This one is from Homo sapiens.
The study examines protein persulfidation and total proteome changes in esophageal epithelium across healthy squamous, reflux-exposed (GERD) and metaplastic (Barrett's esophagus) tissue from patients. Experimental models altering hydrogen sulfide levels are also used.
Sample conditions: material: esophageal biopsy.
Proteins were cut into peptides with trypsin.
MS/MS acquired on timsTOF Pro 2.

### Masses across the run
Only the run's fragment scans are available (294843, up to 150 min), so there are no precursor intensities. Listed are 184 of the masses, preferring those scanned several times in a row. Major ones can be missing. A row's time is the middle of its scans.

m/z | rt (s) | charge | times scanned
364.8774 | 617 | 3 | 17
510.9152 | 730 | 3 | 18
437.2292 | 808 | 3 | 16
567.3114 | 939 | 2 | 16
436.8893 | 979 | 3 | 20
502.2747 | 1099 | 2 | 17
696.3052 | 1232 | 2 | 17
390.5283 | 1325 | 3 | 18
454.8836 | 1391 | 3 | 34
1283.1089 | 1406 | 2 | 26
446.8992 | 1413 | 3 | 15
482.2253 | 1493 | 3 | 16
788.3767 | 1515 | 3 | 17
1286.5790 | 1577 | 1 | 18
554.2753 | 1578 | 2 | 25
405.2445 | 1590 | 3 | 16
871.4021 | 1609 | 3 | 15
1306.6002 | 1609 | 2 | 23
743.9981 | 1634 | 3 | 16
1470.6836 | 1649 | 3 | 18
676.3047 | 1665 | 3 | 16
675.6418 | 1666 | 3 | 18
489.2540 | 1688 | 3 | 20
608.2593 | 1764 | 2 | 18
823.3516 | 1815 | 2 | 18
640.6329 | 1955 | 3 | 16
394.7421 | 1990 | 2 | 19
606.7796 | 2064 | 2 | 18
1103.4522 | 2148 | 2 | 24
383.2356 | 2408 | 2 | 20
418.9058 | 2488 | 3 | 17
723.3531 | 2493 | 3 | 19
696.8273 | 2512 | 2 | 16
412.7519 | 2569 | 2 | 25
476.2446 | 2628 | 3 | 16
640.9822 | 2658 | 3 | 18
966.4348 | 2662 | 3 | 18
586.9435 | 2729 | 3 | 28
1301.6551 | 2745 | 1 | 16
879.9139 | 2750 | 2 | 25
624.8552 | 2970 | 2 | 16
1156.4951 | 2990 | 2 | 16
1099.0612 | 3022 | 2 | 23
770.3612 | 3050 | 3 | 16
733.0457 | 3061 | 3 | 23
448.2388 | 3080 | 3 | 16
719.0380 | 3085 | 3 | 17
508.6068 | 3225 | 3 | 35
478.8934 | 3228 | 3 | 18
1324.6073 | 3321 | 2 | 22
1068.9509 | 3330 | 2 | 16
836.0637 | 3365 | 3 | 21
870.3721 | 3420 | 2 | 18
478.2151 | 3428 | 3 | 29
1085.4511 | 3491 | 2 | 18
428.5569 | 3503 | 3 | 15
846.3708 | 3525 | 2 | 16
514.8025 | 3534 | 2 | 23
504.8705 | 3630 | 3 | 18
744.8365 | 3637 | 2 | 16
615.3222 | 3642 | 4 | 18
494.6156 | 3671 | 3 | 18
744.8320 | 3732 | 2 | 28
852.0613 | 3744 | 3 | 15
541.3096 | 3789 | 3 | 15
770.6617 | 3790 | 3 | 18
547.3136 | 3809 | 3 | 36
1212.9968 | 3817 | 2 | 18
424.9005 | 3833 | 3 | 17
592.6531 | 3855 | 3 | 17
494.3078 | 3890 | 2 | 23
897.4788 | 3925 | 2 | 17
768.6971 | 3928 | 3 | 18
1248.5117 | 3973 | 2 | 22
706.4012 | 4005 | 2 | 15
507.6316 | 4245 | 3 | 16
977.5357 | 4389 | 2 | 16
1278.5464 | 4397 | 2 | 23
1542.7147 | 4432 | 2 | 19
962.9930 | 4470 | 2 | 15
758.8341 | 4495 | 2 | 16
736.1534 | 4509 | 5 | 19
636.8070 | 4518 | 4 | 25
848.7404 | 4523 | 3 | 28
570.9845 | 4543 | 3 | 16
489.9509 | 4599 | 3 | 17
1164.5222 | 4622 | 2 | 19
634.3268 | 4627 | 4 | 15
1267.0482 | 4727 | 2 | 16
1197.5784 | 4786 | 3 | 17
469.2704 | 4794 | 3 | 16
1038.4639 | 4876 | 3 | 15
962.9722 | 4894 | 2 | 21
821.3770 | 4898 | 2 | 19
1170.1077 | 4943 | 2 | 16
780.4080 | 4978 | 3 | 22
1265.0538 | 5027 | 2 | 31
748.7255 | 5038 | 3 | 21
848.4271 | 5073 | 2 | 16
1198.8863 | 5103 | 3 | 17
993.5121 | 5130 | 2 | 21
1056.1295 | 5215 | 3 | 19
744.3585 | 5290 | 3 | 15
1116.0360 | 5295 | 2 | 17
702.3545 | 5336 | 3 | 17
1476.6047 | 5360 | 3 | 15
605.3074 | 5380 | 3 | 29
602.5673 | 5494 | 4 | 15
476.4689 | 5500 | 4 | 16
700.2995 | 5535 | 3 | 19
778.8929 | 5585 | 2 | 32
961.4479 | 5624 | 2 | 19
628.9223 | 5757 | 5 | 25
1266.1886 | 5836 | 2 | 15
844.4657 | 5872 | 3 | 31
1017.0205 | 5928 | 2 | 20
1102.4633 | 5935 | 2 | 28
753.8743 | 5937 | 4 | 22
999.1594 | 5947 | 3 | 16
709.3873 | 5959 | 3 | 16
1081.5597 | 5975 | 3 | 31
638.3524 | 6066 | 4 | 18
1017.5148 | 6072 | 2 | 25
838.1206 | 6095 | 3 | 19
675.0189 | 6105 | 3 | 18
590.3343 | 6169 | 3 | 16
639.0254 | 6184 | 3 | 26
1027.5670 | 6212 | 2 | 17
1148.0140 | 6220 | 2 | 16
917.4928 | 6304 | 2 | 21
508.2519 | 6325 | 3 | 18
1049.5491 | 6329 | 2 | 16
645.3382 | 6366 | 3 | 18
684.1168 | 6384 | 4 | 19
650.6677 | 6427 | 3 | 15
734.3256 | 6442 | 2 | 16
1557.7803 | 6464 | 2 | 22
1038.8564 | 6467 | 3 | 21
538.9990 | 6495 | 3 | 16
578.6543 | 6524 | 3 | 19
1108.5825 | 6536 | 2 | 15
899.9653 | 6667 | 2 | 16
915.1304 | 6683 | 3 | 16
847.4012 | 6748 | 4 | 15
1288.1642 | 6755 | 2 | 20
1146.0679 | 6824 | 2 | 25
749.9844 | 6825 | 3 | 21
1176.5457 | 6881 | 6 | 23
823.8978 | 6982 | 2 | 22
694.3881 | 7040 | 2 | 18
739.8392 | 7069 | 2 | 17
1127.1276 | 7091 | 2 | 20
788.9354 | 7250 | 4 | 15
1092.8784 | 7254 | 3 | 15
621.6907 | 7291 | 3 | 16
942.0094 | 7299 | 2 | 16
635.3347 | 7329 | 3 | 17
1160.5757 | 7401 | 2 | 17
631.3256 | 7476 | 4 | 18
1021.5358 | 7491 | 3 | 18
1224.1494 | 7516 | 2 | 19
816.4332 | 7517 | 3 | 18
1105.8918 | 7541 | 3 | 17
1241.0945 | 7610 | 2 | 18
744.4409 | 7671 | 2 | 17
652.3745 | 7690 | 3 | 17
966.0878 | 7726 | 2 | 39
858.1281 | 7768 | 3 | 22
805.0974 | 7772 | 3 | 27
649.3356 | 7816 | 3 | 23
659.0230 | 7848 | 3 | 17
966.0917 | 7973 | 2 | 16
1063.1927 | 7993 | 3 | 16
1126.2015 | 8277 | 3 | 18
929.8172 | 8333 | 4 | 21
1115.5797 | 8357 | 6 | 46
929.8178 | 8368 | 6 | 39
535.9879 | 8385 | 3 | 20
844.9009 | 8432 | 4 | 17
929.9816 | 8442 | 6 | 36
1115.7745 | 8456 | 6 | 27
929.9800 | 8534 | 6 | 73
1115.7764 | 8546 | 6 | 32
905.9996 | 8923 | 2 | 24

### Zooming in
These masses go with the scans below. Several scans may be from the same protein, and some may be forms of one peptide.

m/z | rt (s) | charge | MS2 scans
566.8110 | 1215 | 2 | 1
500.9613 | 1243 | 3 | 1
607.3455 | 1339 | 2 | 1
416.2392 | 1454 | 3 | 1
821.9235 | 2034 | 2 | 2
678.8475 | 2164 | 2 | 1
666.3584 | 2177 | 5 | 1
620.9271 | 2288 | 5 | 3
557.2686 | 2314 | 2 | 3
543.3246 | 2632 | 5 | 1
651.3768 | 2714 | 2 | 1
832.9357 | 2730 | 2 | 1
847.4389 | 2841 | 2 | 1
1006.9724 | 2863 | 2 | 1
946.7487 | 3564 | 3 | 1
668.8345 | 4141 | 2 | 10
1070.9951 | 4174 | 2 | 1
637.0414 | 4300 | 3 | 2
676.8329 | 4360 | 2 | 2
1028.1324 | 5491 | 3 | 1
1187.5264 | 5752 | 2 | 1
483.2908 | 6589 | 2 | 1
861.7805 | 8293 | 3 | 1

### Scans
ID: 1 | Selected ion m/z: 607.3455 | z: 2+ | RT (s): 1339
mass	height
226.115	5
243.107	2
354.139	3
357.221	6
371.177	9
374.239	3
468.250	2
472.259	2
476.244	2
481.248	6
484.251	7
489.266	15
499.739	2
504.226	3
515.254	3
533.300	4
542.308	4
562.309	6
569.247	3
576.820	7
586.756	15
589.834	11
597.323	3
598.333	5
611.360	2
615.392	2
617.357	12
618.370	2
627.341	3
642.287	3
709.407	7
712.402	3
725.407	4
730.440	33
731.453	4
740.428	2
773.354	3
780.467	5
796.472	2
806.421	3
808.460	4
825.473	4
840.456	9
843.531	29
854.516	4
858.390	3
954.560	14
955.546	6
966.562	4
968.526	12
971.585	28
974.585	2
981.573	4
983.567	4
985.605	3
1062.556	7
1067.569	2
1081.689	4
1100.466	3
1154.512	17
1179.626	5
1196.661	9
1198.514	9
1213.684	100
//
Peptide: NQQILKDQVK (0.99)
Protein: Early endosome antigen 1 (EEA1, Q15075)
Fragment assignments: 243.11 is b2, 354.14 is b3-NH3, 374.24 is y3, 476.24 is b8-NH3++, 484.25 is b4, 489.27 is y4, 598.33 is precursor-H2O++, 617.36 is y5, 730.44 is y6, 840.46 is b7, 843.53 is y7, 954.56 is y8-NH3, 968.53 is b8, 971.59 is y8, 1067.57 is b9, 1213.68 is precursor

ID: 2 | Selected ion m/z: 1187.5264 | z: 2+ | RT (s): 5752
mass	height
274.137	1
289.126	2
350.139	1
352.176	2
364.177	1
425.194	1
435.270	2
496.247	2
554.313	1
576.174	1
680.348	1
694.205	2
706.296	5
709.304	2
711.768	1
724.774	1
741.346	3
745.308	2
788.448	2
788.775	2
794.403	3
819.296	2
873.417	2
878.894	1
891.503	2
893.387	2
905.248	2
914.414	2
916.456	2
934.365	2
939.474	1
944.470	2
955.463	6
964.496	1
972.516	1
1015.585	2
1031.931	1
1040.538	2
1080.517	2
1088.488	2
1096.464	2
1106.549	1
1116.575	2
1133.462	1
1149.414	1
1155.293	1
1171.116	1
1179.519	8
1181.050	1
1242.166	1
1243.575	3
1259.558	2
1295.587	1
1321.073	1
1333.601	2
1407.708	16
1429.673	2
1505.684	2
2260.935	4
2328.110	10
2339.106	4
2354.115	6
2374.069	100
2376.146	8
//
Peptide: ISFDNEYFNQSDFSSVAM[Oxidation]TR (0.60) / other (0.40)
Protein: Kinesin-like protein KIF1B (KIF1B, O60333), if the peptide is right
Fragment assignments: 680.35 is y6, 706.30 is b6, 1505.68 is y13, 2260.94 is y19

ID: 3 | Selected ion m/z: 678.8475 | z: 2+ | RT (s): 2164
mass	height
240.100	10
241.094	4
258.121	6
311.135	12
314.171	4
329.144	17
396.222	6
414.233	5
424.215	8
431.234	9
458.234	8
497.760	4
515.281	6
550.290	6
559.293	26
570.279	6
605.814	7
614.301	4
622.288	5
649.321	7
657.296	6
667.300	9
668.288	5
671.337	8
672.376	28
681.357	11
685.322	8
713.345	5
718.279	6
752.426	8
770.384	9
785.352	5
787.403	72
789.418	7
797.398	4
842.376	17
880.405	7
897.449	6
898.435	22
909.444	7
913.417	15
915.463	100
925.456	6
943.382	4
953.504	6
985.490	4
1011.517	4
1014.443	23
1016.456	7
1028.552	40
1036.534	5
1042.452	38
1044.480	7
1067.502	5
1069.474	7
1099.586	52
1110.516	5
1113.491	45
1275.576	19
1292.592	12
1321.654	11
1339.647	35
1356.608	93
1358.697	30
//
Peptide: EQALQDLQQQR (0.99)
Protein: Early endosome antigen 1 (EEA1, Q15075)
Fragment assignments: 240.10 is b2-H2O, 311.14 is b3-H2O, 329.14 is b3, 424.22 is b4-H2O, 431.23 is y3, 458.23 is y7++, 550.29 is y9++, 559.29 is y4, 570.28 is b5, 605.81 is y10-NH3++, 667.30 is b6-H2O, 668.29 is b6-NH3, 672.38 is y5, 770.38 is y6-NH3, 787.40 is y6, 897.45 is y7-H2O, 898.44 is y7-NH3, 915.46 is y7, 1011.52 is y8-NH3, 1028.55 is y8, 1099.59 is y9

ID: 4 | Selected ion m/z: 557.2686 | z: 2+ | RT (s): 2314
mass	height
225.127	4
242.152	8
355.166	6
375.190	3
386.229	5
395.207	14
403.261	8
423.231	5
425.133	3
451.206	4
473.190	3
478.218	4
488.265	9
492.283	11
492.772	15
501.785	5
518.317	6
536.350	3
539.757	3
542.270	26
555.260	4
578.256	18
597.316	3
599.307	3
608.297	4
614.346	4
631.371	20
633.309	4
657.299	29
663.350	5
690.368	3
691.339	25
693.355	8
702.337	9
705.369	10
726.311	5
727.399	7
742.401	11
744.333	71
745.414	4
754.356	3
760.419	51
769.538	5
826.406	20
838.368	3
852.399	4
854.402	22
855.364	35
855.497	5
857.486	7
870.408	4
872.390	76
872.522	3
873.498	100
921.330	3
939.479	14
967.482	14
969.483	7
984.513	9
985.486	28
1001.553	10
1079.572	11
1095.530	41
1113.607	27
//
Peptide: QLQSDFYGR (0.99)
Protein: Early endosome antigen 1 (EEA1, Q15075)
Fragment assignments: 225.13 is b2-NH3, 242.15 is b2, 395.21 is y3, 542.27 is y4, 657.30 is y5, 726.31 is y6-H2O, 744.33 is y6, 855.36 is y7-NH3, 872.39 is y7, 967.48 is y8-H2O, 985.49 is y8

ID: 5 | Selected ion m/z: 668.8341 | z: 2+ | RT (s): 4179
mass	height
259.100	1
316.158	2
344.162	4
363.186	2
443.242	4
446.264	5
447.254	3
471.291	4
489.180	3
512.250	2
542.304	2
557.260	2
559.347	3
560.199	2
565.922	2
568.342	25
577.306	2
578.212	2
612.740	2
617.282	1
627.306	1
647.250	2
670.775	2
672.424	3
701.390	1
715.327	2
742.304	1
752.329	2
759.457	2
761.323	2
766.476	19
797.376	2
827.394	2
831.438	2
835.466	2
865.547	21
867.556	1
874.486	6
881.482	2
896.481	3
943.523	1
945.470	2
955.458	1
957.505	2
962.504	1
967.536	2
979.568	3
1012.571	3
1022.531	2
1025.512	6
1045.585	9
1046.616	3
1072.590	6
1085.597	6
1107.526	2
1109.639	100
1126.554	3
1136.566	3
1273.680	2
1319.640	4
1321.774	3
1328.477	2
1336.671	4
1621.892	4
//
Peptide: SLDM[Oxidation]DSIIAEVK (0.90)
Protein: Keratin, type II cytoskeletal 8 (KRT8, P05787) (or a close relative)
Fragment assignments: 446.26 is y4, 559.35 is y5, 560.20 is b5-H2O, 578.21 is b5, 672.42 is y6, 759.46 is y7, 874.49 is y8, 1126.55 is b11-CH4SO, 1136.57 is y10, 1336.67 is precursor
Another precursor seems to contribute: EVPM[Oxidation]VVVPPVGAK, 2+, precursor 669.37. Ions: 471.29 is y5, 568.34 is y6, 766.48 is y8, 865.55 is y9, 1109.64 is y11

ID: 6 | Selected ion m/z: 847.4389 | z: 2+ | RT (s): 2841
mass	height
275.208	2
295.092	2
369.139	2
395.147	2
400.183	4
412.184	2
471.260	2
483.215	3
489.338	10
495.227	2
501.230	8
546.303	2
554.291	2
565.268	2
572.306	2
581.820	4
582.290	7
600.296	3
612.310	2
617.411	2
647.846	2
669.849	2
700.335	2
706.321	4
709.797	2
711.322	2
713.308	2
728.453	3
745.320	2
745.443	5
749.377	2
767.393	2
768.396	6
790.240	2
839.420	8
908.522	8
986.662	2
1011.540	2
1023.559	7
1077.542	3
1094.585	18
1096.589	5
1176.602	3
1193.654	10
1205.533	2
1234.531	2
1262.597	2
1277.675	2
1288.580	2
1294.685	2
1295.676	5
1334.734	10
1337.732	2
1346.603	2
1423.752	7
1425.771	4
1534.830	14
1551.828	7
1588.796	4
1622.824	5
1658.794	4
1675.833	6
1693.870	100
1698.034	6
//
Peptide: AAQETVADYQQTIKK (0.99)
Protein: Dynactin subunit 1 (DCTN1, Q14203)
Fragment assignments: 275.21 is y2, 400.18 is b4, 471.26 is internal QQTI, 483.22 is b5-H2O, 489.34 is y4, 501.23 is b5, 572.31 is a6, 582.29 is b6-H2O, 600.30 is b6, 647.85 is y11++, 745.44 is y6, 767.39 is y13-H2O++, 908.52 is y7, 1023.56 is y8, 1077.54 is y9-NH3, 1094.59 is y9, 1193.65 is y10, 1205.53 is b11, 1277.68 is y11-NH3, 1288.58 is b12-H2O, 1294.69 is y11, 1423.75 is y12, 1551.83 is y13, 1622.82 is y14, 1693.87 is precursor

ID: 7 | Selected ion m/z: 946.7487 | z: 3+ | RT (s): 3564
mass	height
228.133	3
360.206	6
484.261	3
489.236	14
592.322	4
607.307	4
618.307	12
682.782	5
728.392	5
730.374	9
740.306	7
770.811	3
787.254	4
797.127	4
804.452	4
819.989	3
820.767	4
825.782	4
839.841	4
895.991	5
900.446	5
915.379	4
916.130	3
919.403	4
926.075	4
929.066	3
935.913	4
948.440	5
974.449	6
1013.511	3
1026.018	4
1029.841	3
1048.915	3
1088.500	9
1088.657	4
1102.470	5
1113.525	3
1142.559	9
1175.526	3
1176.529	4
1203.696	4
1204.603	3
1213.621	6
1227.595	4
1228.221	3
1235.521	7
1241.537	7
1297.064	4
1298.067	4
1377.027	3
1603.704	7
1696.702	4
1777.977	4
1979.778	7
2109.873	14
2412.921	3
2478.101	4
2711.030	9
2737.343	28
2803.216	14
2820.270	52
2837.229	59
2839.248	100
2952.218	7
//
Peptide: ELRETVGDLEAM[Oxidation]NEM[Oxidation]NDELQENAR (0.99)
Protein: Dynactin subunit 1 (DCTN1, Q14203)
Fragment assignments: 360.21 is y3, 489.24 is y4, 607.31 is b11++, 682.78 is y11++, 728.39 is b6, 730.37 is y6, 839.84 is y14-H2O++, 900.45 is b8, 974.45 is y8, 1013.51 is b9, 1088.50 is y9, 1102.47 is b19-H2O++, 1142.56 is b10, 1175.53 is b20++, 1213.62 is b11, 1235.52 is y10, 1297.06 is b22++, 1603.70 is b14, 1696.70 is y14

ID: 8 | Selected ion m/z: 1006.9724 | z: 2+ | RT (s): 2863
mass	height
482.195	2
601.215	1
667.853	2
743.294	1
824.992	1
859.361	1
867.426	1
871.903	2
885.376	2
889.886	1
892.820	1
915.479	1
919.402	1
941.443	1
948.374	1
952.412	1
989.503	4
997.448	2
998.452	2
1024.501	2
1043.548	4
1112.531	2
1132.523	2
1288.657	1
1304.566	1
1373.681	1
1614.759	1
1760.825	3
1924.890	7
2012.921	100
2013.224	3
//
Peptide: [Gln->pyro-Glu]-QANGGAYQKPTKQEEFYA (0.60) / other (0.40)
Protein: Syndecan-1 (SDC1, P18827), if the peptide is right
Fragment assignments: 482.20 is b6, 871.90 is b16-H2O++, 997.45 is y8-H2O, 998.45 is b10, 1112.53 is y9, 1760.83 is b16

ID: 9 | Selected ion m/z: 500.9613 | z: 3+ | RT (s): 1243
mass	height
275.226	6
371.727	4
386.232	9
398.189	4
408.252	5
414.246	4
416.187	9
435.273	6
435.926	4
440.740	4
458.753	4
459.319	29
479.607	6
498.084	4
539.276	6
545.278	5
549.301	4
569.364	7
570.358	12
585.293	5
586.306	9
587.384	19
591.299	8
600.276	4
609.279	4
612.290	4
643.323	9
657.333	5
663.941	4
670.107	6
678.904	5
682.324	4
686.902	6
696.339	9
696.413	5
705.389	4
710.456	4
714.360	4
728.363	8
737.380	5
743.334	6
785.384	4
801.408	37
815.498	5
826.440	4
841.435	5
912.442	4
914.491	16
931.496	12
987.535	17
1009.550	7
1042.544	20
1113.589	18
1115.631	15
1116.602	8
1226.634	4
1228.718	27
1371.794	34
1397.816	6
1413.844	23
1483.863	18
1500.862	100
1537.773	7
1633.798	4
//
Peptide: unassigned

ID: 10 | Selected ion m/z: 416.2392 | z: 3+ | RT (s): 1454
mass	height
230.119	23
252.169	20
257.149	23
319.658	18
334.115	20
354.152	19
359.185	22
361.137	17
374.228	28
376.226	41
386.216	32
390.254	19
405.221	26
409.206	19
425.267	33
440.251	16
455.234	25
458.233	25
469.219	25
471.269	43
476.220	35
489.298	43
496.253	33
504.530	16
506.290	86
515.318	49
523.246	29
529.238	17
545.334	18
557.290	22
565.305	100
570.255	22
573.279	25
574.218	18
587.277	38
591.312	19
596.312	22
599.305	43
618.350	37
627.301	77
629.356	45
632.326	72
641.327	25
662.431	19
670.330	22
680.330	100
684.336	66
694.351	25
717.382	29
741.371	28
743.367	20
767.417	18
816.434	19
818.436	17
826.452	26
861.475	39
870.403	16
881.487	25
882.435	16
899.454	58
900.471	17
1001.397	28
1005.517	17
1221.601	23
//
Peptide: LKSSVNELTQK (0.90)
Protein: Early endosome antigen 1 (EEA1, Q15075)
Fragment assignments: 376.23 is y3, 489.30 is y4, 515.32 is b5, 618.35 is y5, 629.36 is b6, 741.37 is b7-NH3, 900.47 is y8-H2O, 1005.52 is y9

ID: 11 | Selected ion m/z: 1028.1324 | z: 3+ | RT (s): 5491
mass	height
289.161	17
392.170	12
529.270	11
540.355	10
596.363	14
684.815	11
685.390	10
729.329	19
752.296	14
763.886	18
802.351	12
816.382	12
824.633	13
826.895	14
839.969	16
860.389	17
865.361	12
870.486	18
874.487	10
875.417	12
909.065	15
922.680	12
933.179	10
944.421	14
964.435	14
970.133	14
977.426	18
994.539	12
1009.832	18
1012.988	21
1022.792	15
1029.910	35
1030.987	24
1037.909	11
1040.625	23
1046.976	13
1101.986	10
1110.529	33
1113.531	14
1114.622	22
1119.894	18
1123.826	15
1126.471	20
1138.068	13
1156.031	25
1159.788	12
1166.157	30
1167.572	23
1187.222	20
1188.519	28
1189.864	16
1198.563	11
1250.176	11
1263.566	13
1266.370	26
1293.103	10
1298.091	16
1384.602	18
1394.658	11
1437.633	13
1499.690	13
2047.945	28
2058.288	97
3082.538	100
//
Peptide: not identified

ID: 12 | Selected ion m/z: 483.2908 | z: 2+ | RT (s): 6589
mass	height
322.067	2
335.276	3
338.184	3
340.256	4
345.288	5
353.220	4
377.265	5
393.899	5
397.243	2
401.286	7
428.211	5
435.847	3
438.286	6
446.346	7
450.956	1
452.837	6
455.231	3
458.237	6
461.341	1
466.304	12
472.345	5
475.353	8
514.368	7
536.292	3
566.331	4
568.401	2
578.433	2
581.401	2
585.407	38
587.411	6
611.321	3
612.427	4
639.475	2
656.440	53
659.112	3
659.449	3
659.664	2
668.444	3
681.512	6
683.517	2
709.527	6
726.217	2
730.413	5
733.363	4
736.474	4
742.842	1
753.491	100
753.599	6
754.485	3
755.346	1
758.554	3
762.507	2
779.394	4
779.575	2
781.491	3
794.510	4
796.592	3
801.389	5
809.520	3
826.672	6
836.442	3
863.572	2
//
Peptide: [Gln->pyro-Glu]-QTPALIALR (0.80) / other (0.20)
Protein: Aldo-keto reductase family 1 member C4 (AKR1C4, P17516), if the peptide is right
Fragment assignments: 466.30 is internal PALIA, 585.41 is y5, 656.44 is y6, 736.47 is y7-NH3, 753.49 is y7

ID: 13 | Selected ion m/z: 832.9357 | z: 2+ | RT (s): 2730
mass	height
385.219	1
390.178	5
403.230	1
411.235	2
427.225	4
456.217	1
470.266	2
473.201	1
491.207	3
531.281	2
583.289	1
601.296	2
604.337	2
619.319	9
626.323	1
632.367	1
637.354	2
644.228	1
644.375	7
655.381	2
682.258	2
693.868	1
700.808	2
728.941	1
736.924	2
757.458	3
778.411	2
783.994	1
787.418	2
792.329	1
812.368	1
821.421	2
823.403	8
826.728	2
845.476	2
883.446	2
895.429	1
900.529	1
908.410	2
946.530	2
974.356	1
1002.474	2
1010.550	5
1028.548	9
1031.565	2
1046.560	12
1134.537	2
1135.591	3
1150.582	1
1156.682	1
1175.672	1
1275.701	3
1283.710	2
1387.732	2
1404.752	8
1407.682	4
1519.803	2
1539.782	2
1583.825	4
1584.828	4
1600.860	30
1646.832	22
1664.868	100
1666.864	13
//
Peptide: M[Oxidation]LETKW[Oxidation]SLLQQQK (0.75) / other (0.25)
Protein: Keratin, type II cytoskeletal 8 (KRT8, P05787) (or a close relative), if the peptide is right
Fragment assignments: 385.22 is y3-H2O, 403.23 is y3, 473.20 is b4-H2O, 531.28 is y4, 601.30 is b5-H2O, 619.32 is b5, 644.38 is y5, 693.87 is y11-H2O++, 757.46 is y6, 908.41 is b7, 1028.55 is y8-H2O, 1046.56 is y8, 1275.70 is y10, 1387.73 is y11-NH3, 1404.75 is y11, 1664.87 is precursor

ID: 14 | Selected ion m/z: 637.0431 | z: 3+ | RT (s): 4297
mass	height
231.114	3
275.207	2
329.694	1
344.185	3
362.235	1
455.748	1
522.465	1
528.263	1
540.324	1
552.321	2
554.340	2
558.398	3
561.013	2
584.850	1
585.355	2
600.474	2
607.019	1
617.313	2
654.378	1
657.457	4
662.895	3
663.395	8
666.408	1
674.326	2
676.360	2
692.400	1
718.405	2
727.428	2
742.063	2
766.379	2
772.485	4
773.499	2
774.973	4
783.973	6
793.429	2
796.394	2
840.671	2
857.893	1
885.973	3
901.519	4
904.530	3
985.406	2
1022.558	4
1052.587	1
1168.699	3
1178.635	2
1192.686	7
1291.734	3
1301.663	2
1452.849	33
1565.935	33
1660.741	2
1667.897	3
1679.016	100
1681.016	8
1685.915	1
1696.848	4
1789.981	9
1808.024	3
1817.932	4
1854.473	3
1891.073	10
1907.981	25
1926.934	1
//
Peptide: TELLQRPGIEDVAVLKK (0.99)
Protein: Early endosome antigen 1 (EEA1, Q15075)
Fragment assignments: 275.21 is y2, 344.19 is b3, 558.40 is y5, 584.85 is y11++, 585.36 is y11++ 13C, 654.38 is y12-NH3++, 657.46 is y6, 662.90 is y12++, 676.36 is b12++, 718.41 is y13-NH3++, 772.49 is y7, 774.97 is y14-NH3++, 901.52 is y8, 904.53 is y16++, 1168.70 is y11, 1452.85 is y13, 1565.94 is y14, 1679.02 is y15

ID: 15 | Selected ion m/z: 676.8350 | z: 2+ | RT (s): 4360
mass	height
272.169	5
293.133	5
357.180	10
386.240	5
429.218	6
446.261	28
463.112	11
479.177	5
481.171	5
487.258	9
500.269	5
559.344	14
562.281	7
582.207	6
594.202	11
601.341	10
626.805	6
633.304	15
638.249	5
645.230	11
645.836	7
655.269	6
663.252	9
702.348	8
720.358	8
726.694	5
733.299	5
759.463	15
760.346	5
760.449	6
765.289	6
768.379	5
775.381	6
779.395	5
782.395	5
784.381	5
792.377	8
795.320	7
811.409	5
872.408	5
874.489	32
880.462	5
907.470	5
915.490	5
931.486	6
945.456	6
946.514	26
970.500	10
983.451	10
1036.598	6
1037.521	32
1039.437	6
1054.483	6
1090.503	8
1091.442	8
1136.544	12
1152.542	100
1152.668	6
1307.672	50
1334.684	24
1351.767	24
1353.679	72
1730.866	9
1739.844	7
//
Compared with scan 5, this peptide measures about 16.00 Da heavier. The peaks in common include scan 5's y4, y5, y7 and y8. Shifted by that mass: scan 5's b5 to 594.20, y10 to 1152.54.
Peptide: SLDM[Dioxidation]DSIIAEVK (0.90)
Protein: Keratin, type II cytoskeletal 8 (KRT8, P05787) (or a close relative)
Fragment assignments: 446.26 is y4, 479.18 is b4, 559.34 is y5, 594.20 is b5, 759.46 is y7, 874.49 is y8, 1037.52 is y9, 1152.54 is y10

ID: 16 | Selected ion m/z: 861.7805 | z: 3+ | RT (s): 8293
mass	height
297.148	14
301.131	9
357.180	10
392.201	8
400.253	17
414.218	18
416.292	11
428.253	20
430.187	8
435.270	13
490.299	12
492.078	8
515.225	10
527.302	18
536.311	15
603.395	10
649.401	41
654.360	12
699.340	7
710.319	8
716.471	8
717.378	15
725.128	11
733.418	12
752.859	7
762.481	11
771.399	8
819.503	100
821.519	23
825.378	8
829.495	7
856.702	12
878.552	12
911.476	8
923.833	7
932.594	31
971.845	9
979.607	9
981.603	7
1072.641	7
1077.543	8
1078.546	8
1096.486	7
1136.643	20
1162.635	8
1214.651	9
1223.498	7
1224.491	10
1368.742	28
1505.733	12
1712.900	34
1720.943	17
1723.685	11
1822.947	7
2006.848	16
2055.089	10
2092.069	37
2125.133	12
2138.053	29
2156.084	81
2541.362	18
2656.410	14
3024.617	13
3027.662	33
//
Peptide: VTNIPQGM[Oxidation]VTDQFGM[Oxidation]IGLLTFIR (0.90)
Protein: CCR4-NOT transcription complex subunit 2 (CNOT2, Q9NZN8)
Fragment assignments: 400.25 is a4, 428.25 is b4, 435.27 is y3, 536.31 is y4, 649.40 is y5, 762.48 is y6, 819.50 is y7, 932.59 is y8, 1072.64 is y10-CH4SO, 1078.55 is y19++, 1136.64 is y10, 2092.07 is y19-CH4SO, 2138.05 is y19-H2O, 2156.08 is y19

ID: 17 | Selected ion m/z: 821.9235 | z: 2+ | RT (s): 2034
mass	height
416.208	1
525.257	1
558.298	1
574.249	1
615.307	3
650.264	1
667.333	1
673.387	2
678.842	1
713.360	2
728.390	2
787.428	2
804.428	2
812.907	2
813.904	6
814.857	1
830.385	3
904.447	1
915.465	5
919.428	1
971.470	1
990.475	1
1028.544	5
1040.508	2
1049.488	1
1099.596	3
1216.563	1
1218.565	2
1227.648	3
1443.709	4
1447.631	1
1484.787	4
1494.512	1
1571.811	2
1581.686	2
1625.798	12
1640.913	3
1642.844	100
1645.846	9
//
Against scan 3, the neutral mass is about 286.15 Da heavier. Shared peaks include that scan's y7, y8 and y9. Moved by the same mass: that scan's b3 to 615.31 (b6 here).
Peptide: ASKEQALQDLQQQR (0.99)
Protein: Early endosome antigen 1 (EEA1, Q15075)
Fragment assignments: 416.21 is b4, 615.31 is b6, 678.84 is y11++, 728.39 is b7, 915.47 is y7, 971.47 is b9, 1028.54 is y8, 1099.60 is y9, 1227.65 is y10, 1484.79 is y12, 1571.81 is y13, 1642.84 is precursor

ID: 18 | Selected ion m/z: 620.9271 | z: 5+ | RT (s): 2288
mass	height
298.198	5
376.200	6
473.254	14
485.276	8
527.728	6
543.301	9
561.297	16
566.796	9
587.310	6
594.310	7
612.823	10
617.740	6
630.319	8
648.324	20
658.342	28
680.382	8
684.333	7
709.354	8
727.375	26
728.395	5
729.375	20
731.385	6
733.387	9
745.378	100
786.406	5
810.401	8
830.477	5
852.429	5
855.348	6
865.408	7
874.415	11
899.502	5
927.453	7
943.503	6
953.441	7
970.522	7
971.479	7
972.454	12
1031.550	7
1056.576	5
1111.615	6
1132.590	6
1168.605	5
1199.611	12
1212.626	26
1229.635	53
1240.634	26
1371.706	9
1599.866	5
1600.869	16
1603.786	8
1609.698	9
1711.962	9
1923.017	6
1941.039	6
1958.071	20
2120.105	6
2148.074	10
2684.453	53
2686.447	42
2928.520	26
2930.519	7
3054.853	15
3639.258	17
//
Peptide: ATPM[Oxidation]PSRPSTTPFIDKKPTSAKPSSTTPR (0.90)
Protein: Microtubule-associated protein 4 (MAP4, P27816)
Fragment assignments: 561.30 is y5, 566.80 is y11++, 630.32 is y6-H2O, 648.32 is y6, 727.38 is y7-H2O, 745.38 is y7, 970.52 is y18-H2O++, 1031.55 is y10, 1132.59 is y11, 1212.63 is y12-NH3, 1229.64 is y12, 1600.87 is y15, 1941.04 is y18-NH3, 1958.07 is y18, 2684.45 is y25, 2928.52 is y27

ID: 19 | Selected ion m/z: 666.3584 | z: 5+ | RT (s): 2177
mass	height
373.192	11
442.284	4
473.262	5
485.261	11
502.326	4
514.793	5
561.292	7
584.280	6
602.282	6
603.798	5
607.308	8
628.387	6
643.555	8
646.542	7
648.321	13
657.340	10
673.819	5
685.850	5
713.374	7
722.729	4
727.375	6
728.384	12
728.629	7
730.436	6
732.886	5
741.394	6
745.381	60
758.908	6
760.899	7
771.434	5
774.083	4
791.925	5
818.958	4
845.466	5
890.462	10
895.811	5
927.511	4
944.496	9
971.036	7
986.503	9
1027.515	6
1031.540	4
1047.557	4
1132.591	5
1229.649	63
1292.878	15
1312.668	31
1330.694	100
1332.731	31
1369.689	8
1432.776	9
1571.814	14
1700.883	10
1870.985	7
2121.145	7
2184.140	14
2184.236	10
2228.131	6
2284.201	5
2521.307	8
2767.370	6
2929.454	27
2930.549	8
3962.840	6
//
Against scan 18, the neutral mass is about 227.16 Da heavier. Recurring here: scan 18's y5, y6, y7, y10, y11 and y12.
Peptide: VKATPM[Oxidation]PSRPSTTPFIDKKPTSAKPSSTTPR (0.90)
Protein: Microtubule-associated protein 4 (MAP4, P27816)
Fragment assignments: 373.19 is y7++, 561.29 is y5, 646.54 is y30^5, 648.32 is y6, 685.85 is b13++, 727.38 is y7-H2O, 741.39 is b7, 745.38 is y7, 791.93 is y15-H2O++, 944.50 is y26+++, 971.04 is y18-NH3++, 1031.54 is y10, 1132.59 is y11, 1229.65 is y12

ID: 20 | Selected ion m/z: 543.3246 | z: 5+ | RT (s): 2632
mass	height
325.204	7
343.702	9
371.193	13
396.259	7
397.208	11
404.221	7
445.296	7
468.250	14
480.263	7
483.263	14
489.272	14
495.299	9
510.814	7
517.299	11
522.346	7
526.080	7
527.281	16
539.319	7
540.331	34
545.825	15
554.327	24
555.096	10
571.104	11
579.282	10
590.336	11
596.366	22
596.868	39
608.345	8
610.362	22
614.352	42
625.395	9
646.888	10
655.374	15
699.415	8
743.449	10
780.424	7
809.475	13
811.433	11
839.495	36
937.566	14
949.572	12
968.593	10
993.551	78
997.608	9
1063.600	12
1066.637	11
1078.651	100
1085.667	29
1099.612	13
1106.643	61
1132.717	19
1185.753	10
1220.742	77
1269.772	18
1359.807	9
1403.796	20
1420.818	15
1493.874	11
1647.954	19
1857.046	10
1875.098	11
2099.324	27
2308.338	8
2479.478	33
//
Peptide: RPAVASARPSILPSKDVKPKPIADAK (0.90)
Protein: Microtubule-associated protein 4 (MAP4, P27816)
Fragment assignments: 325.20 is b3, 371.19 is internal IADA, 397.21 is internal PIAD, 404.22 is y4, 495.30 is b5, 517.30 is y5, 527.28 is internal PSKDV, 610.36 is b12++, 614.35 is y6, 646.89 is y12-NH3++, 655.37 is internal PSKDVK, 809.48 is b8, 839.50 is y8, 937.57 is b18++, 949.57 is y9-H2O, 993.55 is b10, 1078.65 is a11, 1106.64 is b11, 1403.80 is b14, 1493.87 is y14, 1857.05 is b18-NH3

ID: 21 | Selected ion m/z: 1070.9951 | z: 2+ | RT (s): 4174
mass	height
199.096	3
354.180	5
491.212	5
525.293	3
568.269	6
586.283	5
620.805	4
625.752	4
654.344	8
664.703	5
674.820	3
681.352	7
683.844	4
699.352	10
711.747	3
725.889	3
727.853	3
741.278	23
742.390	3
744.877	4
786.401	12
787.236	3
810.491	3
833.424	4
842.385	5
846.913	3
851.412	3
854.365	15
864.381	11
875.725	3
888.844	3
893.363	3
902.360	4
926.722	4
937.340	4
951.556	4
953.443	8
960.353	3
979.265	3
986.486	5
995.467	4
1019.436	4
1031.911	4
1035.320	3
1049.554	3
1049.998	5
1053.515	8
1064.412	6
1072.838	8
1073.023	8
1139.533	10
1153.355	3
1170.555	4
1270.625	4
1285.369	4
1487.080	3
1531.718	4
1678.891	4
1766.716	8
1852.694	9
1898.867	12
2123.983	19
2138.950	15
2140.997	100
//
Peptide: ELQSQISDTSVVLSM[Dioxidation]DNSR (0.90)
Protein: Keratin, type II cytoskeletal 8 (KRT8, P05787) (or a close relative)
Fragment assignments: 491.21 is y4, 568.27 is b5-H2O, 586.28 is b5, 620.81 is y11++, 681.35 is b6-H2O, 741.28 is y6, 786.40 is b7, 842.39 is y15++, 854.37 is y7, 953.44 is y8, 1139.53 is y10, 1170.56 is b11-H2O, 1270.63 is b12-NH3, 1898.87 is y17, 2141.00 is precursor

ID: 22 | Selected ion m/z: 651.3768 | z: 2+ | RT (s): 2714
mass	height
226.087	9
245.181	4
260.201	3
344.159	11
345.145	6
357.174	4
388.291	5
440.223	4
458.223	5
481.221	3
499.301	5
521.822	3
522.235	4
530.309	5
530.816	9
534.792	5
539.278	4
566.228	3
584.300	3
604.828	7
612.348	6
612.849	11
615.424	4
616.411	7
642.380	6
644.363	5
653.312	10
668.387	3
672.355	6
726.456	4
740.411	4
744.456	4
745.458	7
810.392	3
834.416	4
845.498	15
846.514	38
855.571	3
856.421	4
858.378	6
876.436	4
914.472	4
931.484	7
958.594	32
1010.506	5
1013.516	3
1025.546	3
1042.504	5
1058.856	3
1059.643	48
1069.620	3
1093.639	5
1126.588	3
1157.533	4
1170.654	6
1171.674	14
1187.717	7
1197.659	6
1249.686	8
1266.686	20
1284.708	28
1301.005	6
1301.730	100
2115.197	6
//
Peptide: NQTLTENLLKK (0.99)
Protein: Early endosome antigen 1 (EEA1, Q15075)
Fragment assignments: 344.16 is b3, 388.29 is y3, 458.22 is internal LTEN, 615.42 is y5, 642.38 is precursor-H2O++, 726.46 is y6-H2O, 744.46 is y6, 845.50 is y7, 914.47 is b8, 958.59 is y8, 1010.51 is b9-NH3, 1059.64 is y9, 1170.65 is y10-NH3, 1187.72 is y10

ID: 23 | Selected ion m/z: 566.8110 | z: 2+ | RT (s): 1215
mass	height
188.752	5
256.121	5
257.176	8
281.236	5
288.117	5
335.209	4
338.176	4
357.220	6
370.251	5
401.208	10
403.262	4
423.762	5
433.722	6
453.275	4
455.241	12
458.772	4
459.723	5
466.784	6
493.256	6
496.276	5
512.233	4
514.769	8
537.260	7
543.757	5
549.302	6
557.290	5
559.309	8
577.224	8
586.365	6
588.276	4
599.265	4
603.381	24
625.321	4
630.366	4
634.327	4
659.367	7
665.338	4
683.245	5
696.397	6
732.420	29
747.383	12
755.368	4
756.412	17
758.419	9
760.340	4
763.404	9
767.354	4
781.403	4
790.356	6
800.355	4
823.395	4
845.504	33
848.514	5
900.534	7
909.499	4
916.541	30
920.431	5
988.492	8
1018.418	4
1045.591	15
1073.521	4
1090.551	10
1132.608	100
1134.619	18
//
Peptide: SEALESIKQK (0.99)
Protein: Early endosome antigen 1 (EEA1, Q15075)
Fragment assignments: 288.12 is b3, 401.21 is b4, 403.26 is y3, 458.77 is y8++, 512.23 is b5-H2O, 586.37 is y5-NH3, 599.27 is b6-H2O, 603.38 is y5, 732.42 is y6, 845.50 is y7, 916.54 is y8, 1045.59 is y9, 1132.61 is precursor

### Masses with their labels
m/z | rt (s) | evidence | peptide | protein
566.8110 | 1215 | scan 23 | SEALESIKQK | EEA1
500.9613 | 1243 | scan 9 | no label | -
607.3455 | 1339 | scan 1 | NQQILKDQVK | EEA1
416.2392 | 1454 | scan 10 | LKSSVNELTQK | EEA1
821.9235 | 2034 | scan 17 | ASKEQALQDLQQQR | EEA1
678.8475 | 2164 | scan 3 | EQALQDLQQQR | EEA1
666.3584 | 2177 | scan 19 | VKATPM[Oxidation]PSRPSTTPFIDKKPTSAKPSSTTPR | MAP4
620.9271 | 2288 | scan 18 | ATPM[Oxidation]PSRPSTTPFIDKKPTSAKPSSTTPR | MAP4
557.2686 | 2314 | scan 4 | QLQSDFYGR | EEA1
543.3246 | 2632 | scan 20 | RPAVASARPSILPSKDVKPKPIADAK | MAP4
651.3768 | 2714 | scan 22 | NQTLTENLLKK | EEA1
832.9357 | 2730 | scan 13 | M[Oxidation]LETKW[Oxidation]SLLQQQK (uncertain) | KRT8 (or a close relative), if the peptide is right
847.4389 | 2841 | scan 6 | AAQETVADYQQTIKK | DCTN1
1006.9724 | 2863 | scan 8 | [Gln->pyro-Glu]-QANGGAYQKPTKQEEFYA (uncertain) | SDC1, if the peptide is right
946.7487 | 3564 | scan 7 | ELRETVGDLEAM[Oxidation]NEM[Oxidation]NDELQENAR | DCTN1
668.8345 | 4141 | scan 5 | SLDM[Oxidation]DSIIAEVK | KRT8 (or a close relative)
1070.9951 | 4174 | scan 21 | ELQSQISDTSVVLSM[Dioxidation]DNSR | KRT8 (or a close relative)
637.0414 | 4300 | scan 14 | TELLQRPGIEDVAVLKK | EEA1
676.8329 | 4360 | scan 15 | SLDM[Dioxidation]DSIIAEVK | KRT8 (or a close relative)
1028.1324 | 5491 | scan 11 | no label | -
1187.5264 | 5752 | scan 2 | ISFDNEYFNQSDFSSVAM[Oxidation]TR (uncertain) | KIF1B, if the peptide is right
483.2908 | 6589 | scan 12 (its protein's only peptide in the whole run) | [Gln->pyro-Glu]-QTPALIALR (uncertain) | AKR1C4, if the peptide is right (rests on one peptide)
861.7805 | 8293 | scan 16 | VTNIPQGM[Oxidation]VTDQFGM[Oxidation]IGLLTFIR | CNOT2

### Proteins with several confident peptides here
- Scans 1, 3, 4, 10, 14, 17, 22 and 23: 8 peptides of Early endosome antigen 1 (EEA1, Q15075). These scans cover residues 212-228, 293-314, 744-757, 792-801, 1030-1038 and 1192-1201 of its 1411 residues.
- Scans 5, 15 and 21: 2 peptides of Keratin, type II cytoskeletal 8 (KRT8, P05787). These scans cover residues 234-264 of its 483 residues. 1 of the peptides could also come from a close relative. Scan 13 may belong here too.
- Scans 6 and 7: 2 peptides of Dynactin subunit 1 (DCTN1, Q14203). These scans cover residues 456-479 and 505-519 of its 1278 residues.
- Scans 18, 19 and 20: 3 peptides of Microtubule-associated protein 4 (MAP4, P27816). These scans cover residues 755-780 and 889-919 of its 1152 residues.